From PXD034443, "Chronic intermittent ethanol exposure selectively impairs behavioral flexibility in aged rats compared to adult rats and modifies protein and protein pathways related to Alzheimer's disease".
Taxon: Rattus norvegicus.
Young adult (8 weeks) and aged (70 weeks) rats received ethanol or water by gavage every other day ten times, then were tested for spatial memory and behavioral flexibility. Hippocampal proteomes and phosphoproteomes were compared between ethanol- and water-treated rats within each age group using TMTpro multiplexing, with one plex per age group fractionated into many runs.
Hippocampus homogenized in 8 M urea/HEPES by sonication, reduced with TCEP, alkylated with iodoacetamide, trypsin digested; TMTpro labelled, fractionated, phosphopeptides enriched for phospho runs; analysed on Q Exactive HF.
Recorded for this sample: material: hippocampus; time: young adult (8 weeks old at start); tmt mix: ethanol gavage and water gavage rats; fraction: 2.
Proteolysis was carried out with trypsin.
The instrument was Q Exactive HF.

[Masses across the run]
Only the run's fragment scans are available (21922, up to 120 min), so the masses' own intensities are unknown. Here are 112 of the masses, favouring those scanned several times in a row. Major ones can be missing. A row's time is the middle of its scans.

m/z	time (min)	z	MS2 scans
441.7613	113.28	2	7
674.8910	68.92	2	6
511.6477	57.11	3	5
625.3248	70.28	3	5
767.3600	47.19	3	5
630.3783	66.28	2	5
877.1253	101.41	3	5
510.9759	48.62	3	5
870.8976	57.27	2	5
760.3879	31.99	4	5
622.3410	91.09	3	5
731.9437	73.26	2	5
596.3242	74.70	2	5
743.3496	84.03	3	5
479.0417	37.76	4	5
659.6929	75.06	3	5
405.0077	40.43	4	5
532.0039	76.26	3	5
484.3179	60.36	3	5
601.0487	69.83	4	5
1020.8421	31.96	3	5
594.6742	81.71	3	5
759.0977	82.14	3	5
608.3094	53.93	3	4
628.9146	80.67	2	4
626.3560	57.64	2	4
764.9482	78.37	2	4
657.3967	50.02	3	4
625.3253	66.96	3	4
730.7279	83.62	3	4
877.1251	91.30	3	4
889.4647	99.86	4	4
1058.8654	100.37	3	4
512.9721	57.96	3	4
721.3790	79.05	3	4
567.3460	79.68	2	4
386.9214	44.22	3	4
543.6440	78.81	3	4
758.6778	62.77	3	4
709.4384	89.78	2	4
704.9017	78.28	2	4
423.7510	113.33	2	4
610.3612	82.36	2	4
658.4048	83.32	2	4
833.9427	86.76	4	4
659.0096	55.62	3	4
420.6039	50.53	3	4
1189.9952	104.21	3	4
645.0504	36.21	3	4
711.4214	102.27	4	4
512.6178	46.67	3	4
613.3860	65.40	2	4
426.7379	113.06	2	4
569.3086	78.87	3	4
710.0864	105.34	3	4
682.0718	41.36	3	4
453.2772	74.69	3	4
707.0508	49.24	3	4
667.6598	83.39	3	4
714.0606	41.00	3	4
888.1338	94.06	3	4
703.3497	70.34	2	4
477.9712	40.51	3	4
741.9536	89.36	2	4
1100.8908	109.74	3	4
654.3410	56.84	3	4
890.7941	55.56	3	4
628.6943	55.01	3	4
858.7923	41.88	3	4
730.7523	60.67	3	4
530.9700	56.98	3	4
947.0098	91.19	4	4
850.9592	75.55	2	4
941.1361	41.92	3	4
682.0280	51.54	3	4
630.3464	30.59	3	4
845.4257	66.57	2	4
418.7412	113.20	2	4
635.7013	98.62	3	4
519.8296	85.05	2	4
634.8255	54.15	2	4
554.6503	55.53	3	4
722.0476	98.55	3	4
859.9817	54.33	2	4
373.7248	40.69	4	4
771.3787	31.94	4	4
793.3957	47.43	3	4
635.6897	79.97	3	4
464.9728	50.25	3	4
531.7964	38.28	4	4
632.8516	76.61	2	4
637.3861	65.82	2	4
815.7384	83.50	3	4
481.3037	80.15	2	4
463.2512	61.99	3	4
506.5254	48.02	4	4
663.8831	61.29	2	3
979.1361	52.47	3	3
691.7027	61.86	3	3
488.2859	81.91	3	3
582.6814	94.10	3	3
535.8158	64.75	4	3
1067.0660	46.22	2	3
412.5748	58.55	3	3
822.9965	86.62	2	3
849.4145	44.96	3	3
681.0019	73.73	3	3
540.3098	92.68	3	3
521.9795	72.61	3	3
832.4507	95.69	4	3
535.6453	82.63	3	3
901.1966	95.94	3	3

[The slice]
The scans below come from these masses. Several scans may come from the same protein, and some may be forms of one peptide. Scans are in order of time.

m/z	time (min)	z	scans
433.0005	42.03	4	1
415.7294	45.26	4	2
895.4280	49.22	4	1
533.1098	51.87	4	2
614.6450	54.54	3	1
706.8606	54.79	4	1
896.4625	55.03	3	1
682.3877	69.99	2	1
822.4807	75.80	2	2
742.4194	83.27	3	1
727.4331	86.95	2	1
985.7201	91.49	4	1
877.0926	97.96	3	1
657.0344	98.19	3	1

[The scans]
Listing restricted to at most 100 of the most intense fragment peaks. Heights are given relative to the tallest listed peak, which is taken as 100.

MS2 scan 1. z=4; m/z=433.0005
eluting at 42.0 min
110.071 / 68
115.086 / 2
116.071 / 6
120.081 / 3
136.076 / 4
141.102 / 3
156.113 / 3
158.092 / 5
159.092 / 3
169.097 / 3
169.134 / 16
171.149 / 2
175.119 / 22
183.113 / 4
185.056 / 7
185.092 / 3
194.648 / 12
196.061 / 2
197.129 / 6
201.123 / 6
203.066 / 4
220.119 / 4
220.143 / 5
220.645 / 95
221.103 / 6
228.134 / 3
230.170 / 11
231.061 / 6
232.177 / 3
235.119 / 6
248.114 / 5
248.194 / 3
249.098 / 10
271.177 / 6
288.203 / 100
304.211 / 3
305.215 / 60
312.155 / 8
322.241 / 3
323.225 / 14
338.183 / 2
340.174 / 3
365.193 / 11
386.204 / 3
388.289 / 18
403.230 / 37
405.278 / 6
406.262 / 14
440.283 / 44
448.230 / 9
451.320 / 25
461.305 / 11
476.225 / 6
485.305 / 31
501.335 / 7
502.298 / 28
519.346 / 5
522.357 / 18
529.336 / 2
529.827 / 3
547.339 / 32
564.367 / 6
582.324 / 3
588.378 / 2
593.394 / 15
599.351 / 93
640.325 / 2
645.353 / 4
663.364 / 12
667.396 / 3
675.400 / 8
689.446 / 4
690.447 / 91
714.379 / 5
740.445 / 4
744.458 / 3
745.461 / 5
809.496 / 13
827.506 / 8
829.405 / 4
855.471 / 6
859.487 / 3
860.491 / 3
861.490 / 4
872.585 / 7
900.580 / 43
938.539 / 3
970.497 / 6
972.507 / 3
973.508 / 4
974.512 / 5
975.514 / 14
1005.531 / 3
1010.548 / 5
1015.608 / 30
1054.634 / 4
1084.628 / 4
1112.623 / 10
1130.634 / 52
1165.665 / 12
Hits: {"[TMTpro]-YK[TMTpro]DDPVDLR": 0.99}
Assigned peaks:
m/z 175.119: y1
m/z 288.203: y2
m/z 403.230: y3
m/z 502.298: y4
m/z 599.351: y5
m/z 714.379: y6
m/z 829.405: y7
m/z 900.580: b2
m/z 1015.608: b3
m/z 1130.634: b4
m/z 158.092: y1-NH3
m/z 271.177: y2-NH3
m/z 386.204: y3-NH3
m/z 582.324: y5-NH3
m/z 1112.623: b4-H2O
m/z 440.283: a1
m/z 872.585: a2
m/z 312.155: int. DPV
m/z 663.364: int. K[TMTpro]DD
m/z 136.076: imm(Y)
m/z 305.215: intact tag

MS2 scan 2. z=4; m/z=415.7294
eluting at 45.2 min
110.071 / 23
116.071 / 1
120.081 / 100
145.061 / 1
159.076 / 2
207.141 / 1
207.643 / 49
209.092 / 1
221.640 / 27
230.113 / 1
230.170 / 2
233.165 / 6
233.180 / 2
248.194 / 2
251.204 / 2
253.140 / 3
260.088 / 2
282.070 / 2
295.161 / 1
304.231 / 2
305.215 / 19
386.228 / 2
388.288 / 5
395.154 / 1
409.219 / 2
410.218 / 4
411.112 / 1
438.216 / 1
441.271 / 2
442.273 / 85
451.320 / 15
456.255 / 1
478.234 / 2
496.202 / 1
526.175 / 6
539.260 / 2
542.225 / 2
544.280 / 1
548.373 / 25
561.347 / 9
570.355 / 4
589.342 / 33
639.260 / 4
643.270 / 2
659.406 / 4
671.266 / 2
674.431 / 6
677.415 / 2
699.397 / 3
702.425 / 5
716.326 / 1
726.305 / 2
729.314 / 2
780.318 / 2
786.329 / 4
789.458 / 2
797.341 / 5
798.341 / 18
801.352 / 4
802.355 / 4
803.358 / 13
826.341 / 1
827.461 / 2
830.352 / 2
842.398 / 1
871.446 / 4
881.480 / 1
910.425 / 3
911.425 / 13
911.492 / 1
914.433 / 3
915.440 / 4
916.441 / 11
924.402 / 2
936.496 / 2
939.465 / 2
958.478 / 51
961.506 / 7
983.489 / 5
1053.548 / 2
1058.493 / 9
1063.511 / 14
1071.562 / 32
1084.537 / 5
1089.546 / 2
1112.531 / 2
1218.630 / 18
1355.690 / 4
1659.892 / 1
Hits: {"[TMTpro]-HFISGDEPK[TMTpro] with a sodium ion in place of a proton (+21.982 Da); the site is not settled": 0.90}
Assigned peaks:
m/z 451.320: y1
m/z 548.373: y2
m/z 699.397: y3
m/z 871.446: y5
m/z 958.478: y6
m/z 1071.562: y7
m/z 1218.630: y8
m/z 442.273: b1
m/z 221.640: b1++
m/z 589.342: b2
m/z 702.425: b3
m/z 789.458: b4
m/z 961.506: b6
m/z 1112.531: b7
m/z 1053.548: y7-H2O
m/z 386.228: b4-H2O++
m/z 561.347: a2
m/z 674.431: a3
m/z 1084.537: a7
m/z 1659.892: parent
m/z 145.061: int. SG
m/z 260.088: int. SGD
m/z 411.112: int. SGDE[Cation:Na]
m/z 110.071: imm(H)
m/z 120.081: imm(F)
m/z 305.215: intact tag

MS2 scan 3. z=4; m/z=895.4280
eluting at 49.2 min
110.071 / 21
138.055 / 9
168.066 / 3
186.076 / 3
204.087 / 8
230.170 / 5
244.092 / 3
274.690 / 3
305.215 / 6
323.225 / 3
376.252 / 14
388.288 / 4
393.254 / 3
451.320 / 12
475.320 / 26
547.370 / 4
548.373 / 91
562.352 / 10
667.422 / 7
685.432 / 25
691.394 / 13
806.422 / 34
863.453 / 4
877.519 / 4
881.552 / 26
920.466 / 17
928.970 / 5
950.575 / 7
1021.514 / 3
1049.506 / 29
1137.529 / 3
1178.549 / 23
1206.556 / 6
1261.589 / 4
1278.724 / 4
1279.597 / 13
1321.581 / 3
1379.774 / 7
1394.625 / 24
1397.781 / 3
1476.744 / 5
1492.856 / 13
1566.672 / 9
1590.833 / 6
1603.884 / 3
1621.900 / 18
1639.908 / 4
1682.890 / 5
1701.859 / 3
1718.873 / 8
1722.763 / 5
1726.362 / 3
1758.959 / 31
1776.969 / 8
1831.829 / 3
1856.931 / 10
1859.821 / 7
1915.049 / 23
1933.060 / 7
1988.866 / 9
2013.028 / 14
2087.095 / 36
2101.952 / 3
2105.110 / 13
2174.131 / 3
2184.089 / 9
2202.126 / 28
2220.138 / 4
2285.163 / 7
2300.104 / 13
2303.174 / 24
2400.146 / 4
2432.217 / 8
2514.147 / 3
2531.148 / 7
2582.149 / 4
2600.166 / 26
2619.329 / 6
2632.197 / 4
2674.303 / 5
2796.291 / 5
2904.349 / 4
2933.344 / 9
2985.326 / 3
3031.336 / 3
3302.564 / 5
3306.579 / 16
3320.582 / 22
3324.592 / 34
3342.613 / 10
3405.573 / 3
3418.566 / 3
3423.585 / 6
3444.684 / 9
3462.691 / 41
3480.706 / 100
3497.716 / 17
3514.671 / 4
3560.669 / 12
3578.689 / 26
Hits: {"[TMTpro]-AVSEDNEETNGDGVHEITGRDS[Phospho]PVHPK[TMTpro] selected as M+1": 0.85, "anything else": 0.15}
Assigned peaks:
m/z 451.320: y1
m/z 548.373: y2
m/z 274.690: y2++
m/z 685.432: y3
m/z 881.552: y5
m/z 1590.833: y11
m/z 1856.931: y13
m/z 928.970: y13++
m/z 2013.028: y15
m/z 2400.146: y19
m/z 376.252: b1
m/z 475.320: b2
m/z 562.352: b3
m/z 691.394: b4
m/z 806.422: b5
m/z 920.466: b6
m/z 1049.506: b7
m/z 1178.549: b8
m/z 1279.597: b9
m/z 667.422: y3-H2O
m/z 950.575: y6-H3PO4
m/z 1278.724: y9-H3PO4
m/z 1379.774: y10-H3PO4
m/z 1492.856: y11-H3PO4
m/z 1621.900: y12-H3PO4
m/z 1701.859: y12-H2O
m/z 1758.959: y13-H3PO4
m/z 1915.049: y15-H3PO4
m/z 2087.095: y17-H3PO4
m/z 2674.303: y22-H3PO4
m/z 1261.589: b9-H2O
m/z 1021.514: a7
m/z 244.092: int. NE
m/z 110.071: imm(H)
m/z 305.215: intact tag

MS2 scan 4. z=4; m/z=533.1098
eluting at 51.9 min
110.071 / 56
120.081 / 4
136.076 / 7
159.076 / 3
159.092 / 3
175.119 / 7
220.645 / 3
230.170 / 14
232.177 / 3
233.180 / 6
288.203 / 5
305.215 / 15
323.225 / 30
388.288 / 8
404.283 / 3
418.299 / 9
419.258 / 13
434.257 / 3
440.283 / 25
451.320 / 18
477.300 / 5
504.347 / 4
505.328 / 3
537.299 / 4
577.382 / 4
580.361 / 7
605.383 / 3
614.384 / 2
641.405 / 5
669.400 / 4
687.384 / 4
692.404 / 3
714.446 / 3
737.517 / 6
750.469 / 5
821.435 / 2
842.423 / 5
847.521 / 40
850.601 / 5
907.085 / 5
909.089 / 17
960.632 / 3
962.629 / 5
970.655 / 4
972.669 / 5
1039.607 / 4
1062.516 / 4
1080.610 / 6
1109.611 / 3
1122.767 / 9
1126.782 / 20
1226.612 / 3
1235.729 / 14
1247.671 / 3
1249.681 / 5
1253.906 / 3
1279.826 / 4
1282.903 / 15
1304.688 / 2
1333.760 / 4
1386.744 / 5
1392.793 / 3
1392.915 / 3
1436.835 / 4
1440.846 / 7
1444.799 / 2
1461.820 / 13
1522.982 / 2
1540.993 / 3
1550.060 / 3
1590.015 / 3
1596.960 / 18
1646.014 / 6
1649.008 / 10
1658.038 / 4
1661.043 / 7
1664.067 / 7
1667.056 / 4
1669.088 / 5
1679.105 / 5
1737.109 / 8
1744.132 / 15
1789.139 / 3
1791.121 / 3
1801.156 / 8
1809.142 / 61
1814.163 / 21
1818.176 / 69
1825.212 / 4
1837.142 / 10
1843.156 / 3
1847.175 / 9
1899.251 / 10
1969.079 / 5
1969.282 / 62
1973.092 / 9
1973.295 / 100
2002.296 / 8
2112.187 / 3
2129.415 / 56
Hits: {"[TMTpro]-K[TMTpro]LK[TMTpro]PGLEK[TMTpro]": 0.90}
Assigned peaks:
m/z 451.320: y1
m/z 580.361: y2
m/z 750.469: y4
m/z 847.521: y5
m/z 1279.826: y6
m/z 1392.915: y7
m/z 737.517: b1
m/z 850.601: b2
m/z 1282.903: b3
m/z 1550.060: b6
m/z 1679.105: b7
m/z 2129.415: parent
m/z 305.215: intact tag

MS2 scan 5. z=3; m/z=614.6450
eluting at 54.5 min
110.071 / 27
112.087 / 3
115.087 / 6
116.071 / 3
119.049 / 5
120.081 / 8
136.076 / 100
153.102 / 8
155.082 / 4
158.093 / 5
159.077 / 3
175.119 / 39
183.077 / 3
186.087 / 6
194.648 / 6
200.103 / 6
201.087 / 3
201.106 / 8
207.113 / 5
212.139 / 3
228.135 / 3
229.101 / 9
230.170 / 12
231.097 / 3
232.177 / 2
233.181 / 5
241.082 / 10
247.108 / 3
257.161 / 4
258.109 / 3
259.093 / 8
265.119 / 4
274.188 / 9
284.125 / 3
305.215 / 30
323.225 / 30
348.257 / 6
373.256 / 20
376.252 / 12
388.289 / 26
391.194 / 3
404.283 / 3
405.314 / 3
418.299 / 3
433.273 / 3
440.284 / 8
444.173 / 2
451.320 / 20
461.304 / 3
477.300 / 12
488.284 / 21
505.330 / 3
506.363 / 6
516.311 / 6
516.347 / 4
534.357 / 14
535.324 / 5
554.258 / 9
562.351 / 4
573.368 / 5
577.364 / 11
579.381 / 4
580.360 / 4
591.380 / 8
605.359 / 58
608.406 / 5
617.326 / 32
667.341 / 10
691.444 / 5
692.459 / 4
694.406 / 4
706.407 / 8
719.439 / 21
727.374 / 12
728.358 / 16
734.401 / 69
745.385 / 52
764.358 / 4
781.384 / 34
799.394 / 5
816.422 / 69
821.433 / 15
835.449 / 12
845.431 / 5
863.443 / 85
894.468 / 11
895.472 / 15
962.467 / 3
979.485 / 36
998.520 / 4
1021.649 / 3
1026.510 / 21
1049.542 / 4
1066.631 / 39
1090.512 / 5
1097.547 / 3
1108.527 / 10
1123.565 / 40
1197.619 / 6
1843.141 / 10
Hits: {"[TMTpro]-ATGAEEYAQQ[Deamidated]DVVR": 0.99}
Assigned peaks:
m/z 175.119: y1
m/z 274.188: y2
m/z 373.256: y3
m/z 488.284: y4
m/z 617.326: y5
m/z 745.385: y6
m/z 816.422: y7
m/z 979.485: y8
m/z 1108.527: y9
m/z 376.252: b1
m/z 477.300: b2
m/z 605.359: b4
m/z 734.401: b5
m/z 863.443: b6
m/z 1026.510: b7
m/z 1097.547: b8
m/z 158.093: y1-NH3
m/z 257.161: y2-NH3
m/z 727.374: y6-H2O
m/z 728.358: y6-NH3
m/z 799.394: y7-NH3
m/z 962.467: y8-NH3
m/z 1090.512: y9-H2O
m/z 516.311: b3-H2O
m/z 845.431: b6-H2O
m/z 348.257: a1
m/z 577.364: a4
m/z 706.407: a5
m/z 835.449: a6
m/z 159.077: int. TG
m/z 183.077: int. AE-H2O
m/z 200.103: int. AQ
m/z 201.087: int. AE
m/z 231.097: int. EE-CO
m/z 241.082: int. EE-H2O
m/z 258.109: int. QQ[Deamidated]
m/z 259.093: int. EE
m/z 444.173: int. AQQ[Deamidated]D
m/z 112.087: imm(R-NH3)
m/z 136.076: imm(Y)
m/z 305.215: intact tag

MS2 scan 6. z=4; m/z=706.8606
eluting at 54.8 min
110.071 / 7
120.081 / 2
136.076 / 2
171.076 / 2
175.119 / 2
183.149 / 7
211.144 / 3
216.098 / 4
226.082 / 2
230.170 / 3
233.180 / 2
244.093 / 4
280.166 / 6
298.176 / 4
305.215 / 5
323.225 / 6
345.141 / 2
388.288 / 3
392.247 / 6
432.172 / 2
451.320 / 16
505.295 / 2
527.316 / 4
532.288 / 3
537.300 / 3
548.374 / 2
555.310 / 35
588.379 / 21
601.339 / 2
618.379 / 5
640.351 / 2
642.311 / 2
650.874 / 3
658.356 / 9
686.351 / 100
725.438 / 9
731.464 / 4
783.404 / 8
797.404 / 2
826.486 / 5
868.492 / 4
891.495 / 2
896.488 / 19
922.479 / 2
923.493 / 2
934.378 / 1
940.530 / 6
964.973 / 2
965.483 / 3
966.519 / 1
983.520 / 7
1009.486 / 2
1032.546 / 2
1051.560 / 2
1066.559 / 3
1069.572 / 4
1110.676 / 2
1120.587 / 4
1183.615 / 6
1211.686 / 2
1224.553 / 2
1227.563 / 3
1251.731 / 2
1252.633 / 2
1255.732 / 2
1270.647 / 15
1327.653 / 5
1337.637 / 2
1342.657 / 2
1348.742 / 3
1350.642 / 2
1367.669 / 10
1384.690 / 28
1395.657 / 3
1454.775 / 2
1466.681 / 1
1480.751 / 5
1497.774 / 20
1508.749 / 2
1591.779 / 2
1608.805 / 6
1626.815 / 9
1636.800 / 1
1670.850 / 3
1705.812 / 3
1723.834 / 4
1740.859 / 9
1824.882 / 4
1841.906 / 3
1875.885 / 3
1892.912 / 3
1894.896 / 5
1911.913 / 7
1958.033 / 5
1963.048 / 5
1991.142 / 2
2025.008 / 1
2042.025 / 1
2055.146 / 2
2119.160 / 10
Hits: {"[TMTpro]-SYMPLSTNELNSNENTHHK[TMTpro]": 0.99}
Assigned peaks:
m/z 451.320: y1
m/z 588.379: y2
m/z 725.438: y3
m/z 826.486: y4
m/z 940.530: y5
m/z 1069.572: y6
m/z 1183.615: y7
m/z 1270.647: y8
m/z 1384.690: y9
m/z 1497.774: y10
m/z 1626.815: y11
m/z 1740.859: y12
m/z 1841.906: y13
m/z 964.973: y14++
m/z 2042.025: y15
m/z 392.247: b1
m/z 555.310: b2
m/z 686.351: b3
m/z 783.404: b4
m/z 896.488: b5
m/z 983.520: b6
m/z 1327.653: b9
m/z 1051.560: y6-H2O
m/z 1252.633: y8-H2O
m/z 1367.669: y9-NH3
m/z 1480.751: y10-NH3
m/z 1608.805: y11-H2O
m/z 1723.834: y12-NH3
m/z 1824.882: y13-NH3
m/z 1911.913: y14-NH3
m/z 2025.008: y15-NH3
m/z 537.300: b2-H2O
m/z 1066.559: b7-H2O
m/z 527.316: a2
m/z 658.356: a3
m/z 868.492: a5
m/z 183.149: int. PL-CO
m/z 211.144: int. PL
m/z 216.098: int. TN
m/z 226.082: int. NE-H2O
m/z 244.093: int. NE
m/z 280.166: int. PLS-H2O
m/z 298.176: int. PLS
m/z 345.141: int. TNE
m/z 432.172: int. STNE
m/z 642.311: int. PLSTNE
m/z 110.071: imm(H)
m/z 136.076: imm(Y)
m/z 305.215: intact tag
m/z 965.483: y14++ iso1

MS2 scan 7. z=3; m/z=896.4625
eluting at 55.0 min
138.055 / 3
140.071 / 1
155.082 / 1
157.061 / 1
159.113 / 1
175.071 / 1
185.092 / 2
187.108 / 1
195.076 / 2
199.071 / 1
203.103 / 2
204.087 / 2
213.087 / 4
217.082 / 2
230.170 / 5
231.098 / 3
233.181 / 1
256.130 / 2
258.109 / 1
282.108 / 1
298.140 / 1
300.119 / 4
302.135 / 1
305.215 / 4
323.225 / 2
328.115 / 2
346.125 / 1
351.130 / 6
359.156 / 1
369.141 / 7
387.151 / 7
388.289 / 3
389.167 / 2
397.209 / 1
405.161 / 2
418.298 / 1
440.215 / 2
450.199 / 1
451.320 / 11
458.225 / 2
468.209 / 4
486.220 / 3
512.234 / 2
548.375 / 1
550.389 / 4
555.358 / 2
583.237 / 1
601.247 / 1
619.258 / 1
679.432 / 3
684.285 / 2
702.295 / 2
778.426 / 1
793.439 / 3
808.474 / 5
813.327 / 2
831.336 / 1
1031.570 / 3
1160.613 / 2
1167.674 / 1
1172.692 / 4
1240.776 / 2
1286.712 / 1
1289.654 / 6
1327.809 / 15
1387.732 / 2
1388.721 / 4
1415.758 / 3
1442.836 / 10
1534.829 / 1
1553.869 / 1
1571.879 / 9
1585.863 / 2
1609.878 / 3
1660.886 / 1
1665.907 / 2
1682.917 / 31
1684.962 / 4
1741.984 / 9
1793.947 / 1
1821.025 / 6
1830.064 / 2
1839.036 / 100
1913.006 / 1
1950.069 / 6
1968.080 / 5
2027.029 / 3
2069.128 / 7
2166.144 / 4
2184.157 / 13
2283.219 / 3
Hits: {"ETSSVDTEPGLEDSK[TMTpro]EEVK[TMTpro]": 0.99}
Assigned peaks:
m/z 451.320: y1
m/z 550.389: y2
m/z 679.432: y3
m/z 808.474: y4
m/z 1240.776: y5
m/z 1327.809: y6
m/z 1442.836: y7
m/z 1571.879: y8
m/z 1684.962: y9
m/z 1741.984: y10
m/z 1839.036: y11
m/z 1968.080: y12
m/z 2069.128: y13
m/z 2184.157: y14
m/z 2283.219: y15
m/z 231.098: b2
m/z 405.161: b4
m/z 619.258: b6
m/z 1553.869: y8-H2O
m/z 1821.025: y11-H2O
m/z 1950.069: y12-H2O
m/z 2166.144: y14-H2O
m/z 213.087: b2-H2O
m/z 300.119: b3-H2O
m/z 387.151: b4-H2O
m/z 486.220: b5-H2O
m/z 601.247: b6-H2O
m/z 702.295: b7-H2O
m/z 831.336: b8-H2O
m/z 203.103: a2
m/z 155.082: int. PG
m/z 157.061: int. SS-H2O
m/z 159.113: int. SV-CO
m/z 175.071: int. SS
m/z 187.108: int. SV
m/z 199.071: int. DT-H2O
m/z 217.082: int. DT
m/z 302.135: int. SVD
m/z 328.115: int. DTE-H2O
m/z 346.125: int. DTE
m/z 389.167: int. SSVD
m/z 397.209: int. EPGL
m/z 512.234: int. PGLED
m/z 778.426: int. SK[TMTpro]EE
m/z 305.215: intact tag

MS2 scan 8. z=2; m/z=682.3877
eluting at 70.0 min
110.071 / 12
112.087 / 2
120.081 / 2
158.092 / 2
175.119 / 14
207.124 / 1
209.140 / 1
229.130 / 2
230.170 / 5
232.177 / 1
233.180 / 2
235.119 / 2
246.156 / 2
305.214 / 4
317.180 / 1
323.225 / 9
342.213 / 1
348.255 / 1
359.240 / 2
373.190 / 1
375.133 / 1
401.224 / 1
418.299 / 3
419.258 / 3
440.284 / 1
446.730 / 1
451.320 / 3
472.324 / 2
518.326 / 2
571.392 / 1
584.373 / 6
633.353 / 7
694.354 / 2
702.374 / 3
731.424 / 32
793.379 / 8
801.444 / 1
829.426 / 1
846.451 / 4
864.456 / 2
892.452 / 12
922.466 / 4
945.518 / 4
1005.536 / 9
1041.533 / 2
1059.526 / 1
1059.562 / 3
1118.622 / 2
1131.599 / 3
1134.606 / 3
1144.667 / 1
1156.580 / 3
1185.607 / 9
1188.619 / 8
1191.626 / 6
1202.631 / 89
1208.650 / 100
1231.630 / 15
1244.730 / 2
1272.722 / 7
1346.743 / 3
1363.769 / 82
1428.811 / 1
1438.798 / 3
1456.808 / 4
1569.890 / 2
Hits: {"[TMTpro]-NVDC[Carbamidomethyl]VLLAR": 0.99}
Assigned peaks:
m/z 175.119: y1
m/z 246.156: y2
m/z 359.240: y3
m/z 472.324: y4
m/z 571.392: y5
m/z 731.424: y6
m/z 846.451: y7
m/z 945.518: y8
m/z 419.258: b1
m/z 518.326: b2
m/z 633.353: b3
m/z 793.379: b4
m/z 892.452: b5
m/z 1005.536: b6
m/z 1118.622: b7
m/z 158.092: y1-NH3
m/z 229.130: y2-NH3
m/z 342.213: y3-NH3
m/z 829.426: y7-NH3
m/z 864.456: a5
m/z 1363.769: parent
m/z 373.190: int. C[Carbamidomethyl]VL
m/z 375.133: int. VDC[Carbamidomethyl]
m/z 112.087: imm(R-NH3)
m/z 305.214: intact tag

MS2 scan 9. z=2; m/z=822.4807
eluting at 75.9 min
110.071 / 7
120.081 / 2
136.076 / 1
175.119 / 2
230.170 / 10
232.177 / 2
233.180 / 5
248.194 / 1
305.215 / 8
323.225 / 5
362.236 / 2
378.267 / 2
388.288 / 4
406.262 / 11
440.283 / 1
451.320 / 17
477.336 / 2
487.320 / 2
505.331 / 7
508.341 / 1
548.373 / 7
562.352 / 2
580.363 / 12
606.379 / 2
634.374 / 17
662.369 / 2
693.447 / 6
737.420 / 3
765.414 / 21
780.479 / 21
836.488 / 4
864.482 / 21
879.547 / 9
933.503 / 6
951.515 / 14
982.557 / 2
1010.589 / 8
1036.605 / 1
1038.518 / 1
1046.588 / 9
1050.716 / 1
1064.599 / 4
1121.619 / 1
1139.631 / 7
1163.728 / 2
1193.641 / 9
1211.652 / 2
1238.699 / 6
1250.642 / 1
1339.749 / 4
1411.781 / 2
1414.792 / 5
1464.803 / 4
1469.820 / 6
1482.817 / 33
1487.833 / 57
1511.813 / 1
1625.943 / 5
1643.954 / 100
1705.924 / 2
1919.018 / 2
Hits: {"[TMTpro]-TVEMVSIEK[TMTpro]": 0.99}
Assigned peaks:
m/z 451.320: y1
m/z 580.363: y2
m/z 693.447: y3
m/z 780.479: y4
m/z 879.547: y5
m/z 1010.589: y6
m/z 1139.631: y7
m/z 1238.699: y8
m/z 406.262: b1
m/z 505.331: b2
m/z 634.374: b3
m/z 765.414: b4
m/z 864.482: b5
m/z 951.515: b6
m/z 1064.599: b7
m/z 1193.641: b8
m/z 562.352: y2-H2O
m/z 1121.619: y7-H2O
m/z 487.320: b2-H2O
m/z 933.503: b6-H2O
m/z 1046.588: b7-H2O
m/z 378.267: a1
m/z 477.336: a2
m/z 606.379: a3
m/z 737.420: a4
m/z 836.488: a5
m/z 1036.605: a7
m/z 1643.954: parent
m/z 305.215: intact tag

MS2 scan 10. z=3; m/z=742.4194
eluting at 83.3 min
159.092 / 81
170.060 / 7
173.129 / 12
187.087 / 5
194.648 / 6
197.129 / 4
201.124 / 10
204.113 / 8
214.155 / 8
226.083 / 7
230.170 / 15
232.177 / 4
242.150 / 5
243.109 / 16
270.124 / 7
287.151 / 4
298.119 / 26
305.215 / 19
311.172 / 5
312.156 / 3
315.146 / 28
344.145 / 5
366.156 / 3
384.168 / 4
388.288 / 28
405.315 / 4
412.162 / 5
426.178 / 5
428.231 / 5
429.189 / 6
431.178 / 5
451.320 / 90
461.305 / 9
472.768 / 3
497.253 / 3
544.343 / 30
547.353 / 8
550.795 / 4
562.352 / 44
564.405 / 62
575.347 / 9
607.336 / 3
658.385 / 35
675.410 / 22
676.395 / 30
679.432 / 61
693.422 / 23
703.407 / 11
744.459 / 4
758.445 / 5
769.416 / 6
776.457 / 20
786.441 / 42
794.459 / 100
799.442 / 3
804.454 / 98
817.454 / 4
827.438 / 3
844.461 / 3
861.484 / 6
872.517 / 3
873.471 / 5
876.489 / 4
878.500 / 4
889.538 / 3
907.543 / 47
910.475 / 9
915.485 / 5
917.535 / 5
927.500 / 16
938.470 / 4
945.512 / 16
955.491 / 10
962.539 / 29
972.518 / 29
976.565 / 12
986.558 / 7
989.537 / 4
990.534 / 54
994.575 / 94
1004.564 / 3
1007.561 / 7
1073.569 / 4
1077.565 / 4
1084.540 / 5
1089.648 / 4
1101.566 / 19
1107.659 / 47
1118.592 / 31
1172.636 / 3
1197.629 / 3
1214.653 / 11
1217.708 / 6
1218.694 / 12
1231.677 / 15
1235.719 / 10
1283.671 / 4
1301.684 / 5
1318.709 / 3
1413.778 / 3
Hits: {"EK[TMTpro]NQWQLSLDDLK[TMTpro]": 0.99}
Assigned peaks:
m/z 451.320: y1
m/z 564.405: y2
m/z 679.432: y3
m/z 794.459: y4
m/z 907.543: y5
m/z 994.575: y6
m/z 1107.659: y7
m/z 1235.719: y8
m/z 562.352: b2
m/z 676.395: b3
m/z 804.454: b4
m/z 990.534: b5
m/z 1118.592: b6
m/z 1231.677: b7
m/z 1318.709: b8
m/z 889.538: y5-H2O
m/z 976.565: y6-H2O
m/z 1089.648: y7-H2O
m/z 1217.708: y8-H2O
m/z 1218.694: y8-NH3
m/z 544.343: b2-H2O
m/z 658.385: b3-H2O
m/z 786.441: b4-H2O
m/z 972.518: b5-H2O
m/z 1101.566: b6-NH3
m/z 550.795: b6-H2O++
m/z 1214.653: b7-NH3
m/z 607.336: b7-H2O++
m/z 1301.684: b8-NH3
m/z 1413.778: b9-H2O
m/z 776.457: a4
m/z 962.539: a5
m/z 173.129: int. LS-CO
m/z 201.124: int. LS
m/z 214.155: int. QL-CO
m/z 242.150: int. QL
m/z 243.109: int. NQ
m/z 287.151: int. QW-CO
m/z 315.146: int. QW
m/z 344.145: int. LDD
m/z 428.231: int. WQL
m/z 429.189: int. NQW
m/z 431.178: int. SLDD
m/z 547.353: int. K[TMTpro]N
m/z 675.410: int. K[TMTpro]NQ
m/z 159.092: imm(W)
m/z 305.215: intact tag

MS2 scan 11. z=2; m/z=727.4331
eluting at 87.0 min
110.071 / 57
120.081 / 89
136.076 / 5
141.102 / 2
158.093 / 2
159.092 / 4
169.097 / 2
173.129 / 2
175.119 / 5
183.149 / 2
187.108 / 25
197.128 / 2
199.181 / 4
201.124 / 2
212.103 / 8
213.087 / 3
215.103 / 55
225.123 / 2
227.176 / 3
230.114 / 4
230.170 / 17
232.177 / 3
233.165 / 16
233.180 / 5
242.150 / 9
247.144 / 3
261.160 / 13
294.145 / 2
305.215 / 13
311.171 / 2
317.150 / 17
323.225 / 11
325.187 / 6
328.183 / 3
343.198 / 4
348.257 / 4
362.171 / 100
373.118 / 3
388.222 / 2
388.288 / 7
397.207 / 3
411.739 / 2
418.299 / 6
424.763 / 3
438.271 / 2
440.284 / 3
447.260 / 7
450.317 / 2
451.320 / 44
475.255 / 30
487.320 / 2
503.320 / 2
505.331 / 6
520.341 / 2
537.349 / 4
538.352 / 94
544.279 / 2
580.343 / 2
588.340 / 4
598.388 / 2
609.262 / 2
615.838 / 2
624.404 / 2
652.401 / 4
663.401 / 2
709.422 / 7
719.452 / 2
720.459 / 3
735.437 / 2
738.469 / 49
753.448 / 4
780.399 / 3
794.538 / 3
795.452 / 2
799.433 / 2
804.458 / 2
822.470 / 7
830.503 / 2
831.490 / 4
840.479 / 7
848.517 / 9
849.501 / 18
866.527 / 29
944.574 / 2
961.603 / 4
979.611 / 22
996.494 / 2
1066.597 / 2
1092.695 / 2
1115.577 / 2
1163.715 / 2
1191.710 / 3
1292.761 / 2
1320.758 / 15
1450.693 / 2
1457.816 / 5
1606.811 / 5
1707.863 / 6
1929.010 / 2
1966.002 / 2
Hits: {"DVFIIQTVSK[TMTpro]": 0.99}
Assigned peaks:
m/z 451.320: y1
m/z 538.352: y2
m/z 738.469: y4
m/z 866.527: y5
m/z 979.611: y6
m/z 1092.695: y7
m/z 215.103: b2
m/z 362.171: b3
m/z 475.255: b4
m/z 588.340: b5
m/z 520.341: y2-H2O
m/z 720.459: y4-H2O
m/z 848.517: y5-H2O
m/z 849.501: y5-NH3
m/z 424.763: y5-H2O++
m/z 961.603: y6-H2O
m/z 799.433: b7-H2O
m/z 187.108: a2
m/z 447.260: a4
m/z 173.129: int. TV-CO
m/z 199.181: int. II-CO
m/z 201.124: int. TV
m/z 212.103: int. QT-H2O
m/z 227.176: int. II
m/z 230.114: int. QT
m/z 233.165: int. FI-CO
m/z 242.150: int. IQ
m/z 247.144: int. VF
m/z 261.160: int. FI
m/z 325.187: int. IQT-H2O
m/z 343.198: int. IQT
m/z 120.081: imm(F)
m/z 305.215: intact tag

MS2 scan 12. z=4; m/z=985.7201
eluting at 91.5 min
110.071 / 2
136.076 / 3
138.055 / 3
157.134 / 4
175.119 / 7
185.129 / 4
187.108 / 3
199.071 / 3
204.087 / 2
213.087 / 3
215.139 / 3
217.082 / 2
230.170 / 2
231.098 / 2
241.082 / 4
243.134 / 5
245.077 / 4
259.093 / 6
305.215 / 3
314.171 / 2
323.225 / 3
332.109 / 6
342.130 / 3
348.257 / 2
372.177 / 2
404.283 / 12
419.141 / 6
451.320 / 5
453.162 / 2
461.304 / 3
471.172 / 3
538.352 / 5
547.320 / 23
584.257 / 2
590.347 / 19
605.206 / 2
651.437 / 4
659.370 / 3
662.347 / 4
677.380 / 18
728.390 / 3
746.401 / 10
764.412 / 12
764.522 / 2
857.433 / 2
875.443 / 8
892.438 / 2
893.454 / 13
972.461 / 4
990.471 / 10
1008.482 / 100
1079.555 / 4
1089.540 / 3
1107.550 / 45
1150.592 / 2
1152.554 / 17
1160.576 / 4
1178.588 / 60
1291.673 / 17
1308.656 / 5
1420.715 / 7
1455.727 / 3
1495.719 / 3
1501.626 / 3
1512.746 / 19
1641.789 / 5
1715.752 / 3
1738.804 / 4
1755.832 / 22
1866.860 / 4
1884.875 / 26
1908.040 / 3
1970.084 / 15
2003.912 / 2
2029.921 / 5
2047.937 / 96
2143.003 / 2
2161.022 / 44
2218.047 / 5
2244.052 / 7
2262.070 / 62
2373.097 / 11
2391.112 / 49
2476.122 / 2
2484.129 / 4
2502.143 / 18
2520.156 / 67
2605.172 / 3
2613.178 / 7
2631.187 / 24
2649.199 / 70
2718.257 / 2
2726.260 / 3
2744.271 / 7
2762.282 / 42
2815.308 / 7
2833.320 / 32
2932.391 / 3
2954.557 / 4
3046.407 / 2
Hits: {"[TMTpro]-VGESSEDVALEEETIYENEGFRPYTEDTLSAR": 0.99}
Assigned peaks:
m/z 175.119: y1
m/z 547.320: y5
m/z 662.347: y6
m/z 892.438: y8
m/z 1152.554: y10
m/z 1308.656: y11
m/z 1455.727: y12
m/z 1512.746: y13
m/z 1641.789: y14
m/z 1755.832: y15
m/z 1884.875: y16
m/z 2047.937: y17
m/z 2161.022: y18
m/z 2262.070: y19
m/z 2391.112: y20
m/z 2520.156: y21
m/z 2649.199: y22
m/z 2762.282: y23
m/z 2833.320: y24
m/z 2932.391: y25
m/z 404.283: b1
m/z 461.304: b2
m/z 590.347: b3
m/z 677.380: b4
m/z 764.412: b5
m/z 893.454: b6
m/z 1008.482: b7
m/z 1107.550: b8
m/z 1178.588: b9
m/z 1291.673: b10
m/z 1420.715: b11
m/z 1495.719: y13-NH3
m/z 1738.804: y15-NH3
m/z 1866.860: y16-H2O
m/z 2029.921: y17-H2O
m/z 2143.003: y18-H2O
m/z 2244.052: y19-H2O
m/z 2373.097: y20-H2O
m/z 2502.143: y21-H2O
m/z 2631.187: y22-H2O
m/z 2744.271: y23-H2O
m/z 2815.308: y24-H2O
m/z 659.370: b4-H2O
m/z 746.401: b5-H2O
m/z 875.443: b6-H2O
m/z 990.471: b7-H2O
m/z 1089.540: b8-H2O
m/z 1160.576: b9-H2O
m/z 1079.555: a8
m/z 1150.592: a9
m/z 157.134: int. AL-CO
m/z 185.129: int. AL
m/z 199.071: int. ES-H2O
m/z 213.087: int. ET-H2O
m/z 215.139: int. TI
m/z 217.082: int. ES
m/z 231.098: int. ET
m/z 241.082: int. EE-H2O
m/z 243.134: int. LE
m/z 245.077: int. ED
m/z 259.093: int. EE
m/z 314.171: int. ALE
m/z 332.109: int. SED
m/z 372.177: int. LEE
m/z 419.141: int. SSED
m/z 136.076: imm(Y)
m/z 305.215: intact tag

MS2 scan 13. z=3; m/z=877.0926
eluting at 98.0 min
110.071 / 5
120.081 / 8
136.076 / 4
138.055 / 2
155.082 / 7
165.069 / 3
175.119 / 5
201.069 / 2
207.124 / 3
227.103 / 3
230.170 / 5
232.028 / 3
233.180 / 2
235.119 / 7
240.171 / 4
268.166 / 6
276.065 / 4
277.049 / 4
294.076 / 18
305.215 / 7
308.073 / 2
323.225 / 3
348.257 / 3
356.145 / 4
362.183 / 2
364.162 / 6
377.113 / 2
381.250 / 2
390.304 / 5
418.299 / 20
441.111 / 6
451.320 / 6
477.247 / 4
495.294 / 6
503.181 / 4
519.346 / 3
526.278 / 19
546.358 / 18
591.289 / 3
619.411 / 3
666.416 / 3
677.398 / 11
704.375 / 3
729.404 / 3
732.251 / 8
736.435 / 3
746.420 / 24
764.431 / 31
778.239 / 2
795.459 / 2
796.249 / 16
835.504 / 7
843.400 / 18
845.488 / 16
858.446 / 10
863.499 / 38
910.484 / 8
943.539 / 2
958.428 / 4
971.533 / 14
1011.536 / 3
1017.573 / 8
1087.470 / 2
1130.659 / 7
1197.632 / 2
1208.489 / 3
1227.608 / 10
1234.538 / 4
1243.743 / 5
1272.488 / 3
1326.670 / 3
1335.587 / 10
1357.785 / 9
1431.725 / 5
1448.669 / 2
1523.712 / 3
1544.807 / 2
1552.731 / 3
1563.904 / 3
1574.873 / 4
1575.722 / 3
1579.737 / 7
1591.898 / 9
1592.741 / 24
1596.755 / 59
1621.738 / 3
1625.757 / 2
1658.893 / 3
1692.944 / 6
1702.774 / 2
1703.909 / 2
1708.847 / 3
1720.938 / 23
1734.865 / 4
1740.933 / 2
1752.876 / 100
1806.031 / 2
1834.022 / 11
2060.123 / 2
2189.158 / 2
Hits: {"[TMTpro]-LQMSVPGILNPHEIPEEM[Oxidation]C[Carbamidomethyl]D": 0.99}
Assigned peaks:
m/z 294.076: y2
m/z 441.111: y3
m/z 796.249: y6
m/z 1272.488: y10
m/z 418.299: b1
m/z 546.358: b2
m/z 677.398: b3
m/z 764.431: b4
m/z 863.499: b5
m/z 1017.573: b7
m/z 1130.659: b8
m/z 1243.743: b9
m/z 1357.785: b10
m/z 1591.898: b12
m/z 1720.938: b13
m/z 1834.022: b14
m/z 2060.123: b16
m/z 2189.158: b17
m/z 276.065: y2-H2O
m/z 377.113: y3-CH4SO
m/z 732.251: y6-CH4SO
m/z 778.239: y6-H2O
m/z 1208.489: y10-CH4SO
m/z 1702.774: y15-CH4SO
m/z 746.420: b4-H2O
m/z 845.488: b5-H2O
m/z 1574.873: b12-NH3
m/z 1703.909: b13-NH3
m/z 390.304: a1
m/z 736.435: a4
m/z 835.504: a5
m/z 1563.904: a12
m/z 1692.944: a13
m/z 1806.031: a14
m/z 268.166: int. PGI
m/z 356.145: int. PEE
m/z 364.162: int. PHE
m/z 381.250: int. PGIL
m/z 477.247: int. PHEI
m/z 495.294: int. PGILN
m/z 503.181: int. PEEM[Oxidation]
m/z 110.071: imm(H)
m/z 305.215: intact tag
Another precursor seems to contribute: [TMTpro]-LTFEDTTDFFGR (2+, m/z 876.94): y1 175.119, b2 519.346, y4 526.278, b3 666.416, b4 795.459, y7 843.400, b5 910.484, y8 958.428, b6 1011.536, y9 1087.470, b8 1227.608, y10 1234.538, y11 1335.587

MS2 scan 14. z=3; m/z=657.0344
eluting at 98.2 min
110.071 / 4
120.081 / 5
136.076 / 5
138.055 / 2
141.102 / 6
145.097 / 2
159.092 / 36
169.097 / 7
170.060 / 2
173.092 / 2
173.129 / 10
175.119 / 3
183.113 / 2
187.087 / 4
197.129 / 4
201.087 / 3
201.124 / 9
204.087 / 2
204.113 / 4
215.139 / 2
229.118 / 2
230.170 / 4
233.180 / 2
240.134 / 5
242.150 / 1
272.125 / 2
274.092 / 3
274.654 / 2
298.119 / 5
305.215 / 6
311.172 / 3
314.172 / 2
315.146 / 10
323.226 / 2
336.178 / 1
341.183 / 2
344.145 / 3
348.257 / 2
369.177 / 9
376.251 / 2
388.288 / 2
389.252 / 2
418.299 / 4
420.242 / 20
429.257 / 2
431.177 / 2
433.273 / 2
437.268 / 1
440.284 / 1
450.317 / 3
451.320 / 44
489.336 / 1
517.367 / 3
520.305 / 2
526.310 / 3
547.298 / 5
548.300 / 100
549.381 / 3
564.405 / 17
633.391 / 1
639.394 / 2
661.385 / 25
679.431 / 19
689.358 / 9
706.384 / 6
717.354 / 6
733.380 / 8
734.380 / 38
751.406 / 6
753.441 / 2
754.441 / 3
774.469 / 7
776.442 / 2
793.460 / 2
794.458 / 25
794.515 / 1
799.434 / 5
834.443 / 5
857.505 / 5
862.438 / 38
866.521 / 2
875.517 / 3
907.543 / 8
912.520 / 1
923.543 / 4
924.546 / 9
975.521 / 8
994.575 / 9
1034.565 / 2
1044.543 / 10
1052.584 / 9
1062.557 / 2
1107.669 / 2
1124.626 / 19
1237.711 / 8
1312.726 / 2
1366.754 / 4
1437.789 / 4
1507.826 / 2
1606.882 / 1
Compared with scan 10, this peptide measures about 256.16 Da lighter. Recurring here: scan 10's y1, y2, y3, y4, y5, y6 and y7. Moved by the same mass: that scan's b3 to 420.242 (b1 here), b4 to 548.300 (b2 here), b5 to 734.380 (b3 here), b6 to 862.438 (b4 here), b7 to 975.521 (b5 here).
Hits: {"[TMTpro]-N[Deamidated]QWQLSLDDLK[TMTpro]": 0.99}
Assigned peaks:
m/z 451.320: y1
m/z 564.405: y2
m/z 679.431: y3
m/z 794.458: y4
m/z 907.543: y5
m/z 994.575: y6
m/z 1107.669: y7
m/z 420.242: b1
m/z 548.300: b2
m/z 734.380: b3
m/z 862.438: b4
m/z 975.521: b5
m/z 1062.557: b6
m/z 776.442: y4-H2O
m/z 717.354: b3-NH3
m/z 1044.543: b6-H2O
m/z 520.305: a2
m/z 706.384: a3
m/z 834.443: a4
m/z 1034.565: a6
m/z 173.129: int. LS-CO
m/z 183.113: int. LS-H2O
m/z 201.124: int. LS
m/z 229.118: int. LD
m/z 242.150: int. QL
m/z 315.146: int. QW
m/z 344.145: int. LDD
m/z 431.177: int. SLDD
m/z 159.092: imm(W)
m/z 305.215: intact tag

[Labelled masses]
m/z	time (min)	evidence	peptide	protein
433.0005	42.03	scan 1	[TMTpro]-YK[TMTpro]DDPVDLR	Thrap3
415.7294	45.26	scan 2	[TMTpro]-HFISGDEPK[TMTpro] with a sodium ion in place of a proton (+21.982 Da); the site is not settled	Cnp
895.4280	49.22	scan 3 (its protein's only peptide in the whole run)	[TMTpro]-AVSEDNEETNGDGVHEITGRDS[Phospho]PVHPK[TMTpro] selected as M+1	Ahi1 (rests on one peptide)
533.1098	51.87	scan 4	[TMTpro]-K[TMTpro]LK[TMTpro]PGLEK[TMTpro]	Cnp
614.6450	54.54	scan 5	[TMTpro]-ATGAEEYAQQ[Deamidated]DVVR	Cnp
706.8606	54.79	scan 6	[TMTpro]-SYMPLSTNELNSNENTHHK[TMTpro]	Camsap2
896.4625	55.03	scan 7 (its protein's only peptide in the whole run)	ETSSVDTEPGLEDSK[TMTpro]EEVK[TMTpro]	Ahi1 (rests on one peptide)
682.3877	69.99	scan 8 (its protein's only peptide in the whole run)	[TMTpro]-NVDC[Carbamidomethyl]VLLAR	Mtap (rests on one peptide)
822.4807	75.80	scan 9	[TMTpro]-TVEMVSIEK[TMTpro]	Camsap2
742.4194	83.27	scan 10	EK[TMTpro]NQWQLSLDDLK[TMTpro]	Cnp
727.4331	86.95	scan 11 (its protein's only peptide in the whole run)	DVFIIQTVSK[TMTpro]	Prpsap2 (rests on one peptide)
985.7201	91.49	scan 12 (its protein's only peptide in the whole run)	[TMTpro]-VGESSEDVALEEETIYENEGFRPYTEDTLSAR	Sh3pxd2a (rests on one peptide)
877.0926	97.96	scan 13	[TMTpro]-LQMSVPGILNPHEIPEEM[Oxidation]C[Carbamidomethyl]D	Xpo1
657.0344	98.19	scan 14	[TMTpro]-N[Deamidated]QWQLSLDDLK[TMTpro]	Cnp

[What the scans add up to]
- Scans 2, 4, 5, 10 and 14: 5 peptides of 2',3'-cyclic-nucleotide 3'-phosphodiesterase (Cnp, P13233). These scans cover residues 162-182, 224-232 and 261-274 of its 420 residues.
- Scans 3 and 7: 2 peptides of Jouberin (Ahi1, Q6DTM3). These scans cover residues 161-187 and 419-437 of its 1047 residues.
- Scans 6 and 9: 2 peptides of Calmodulin-regulated spectrin-associated protein 2 (Camsap2, D4AEC2). These scans cover residues 148-156 and 494-512 of its 1470 residues.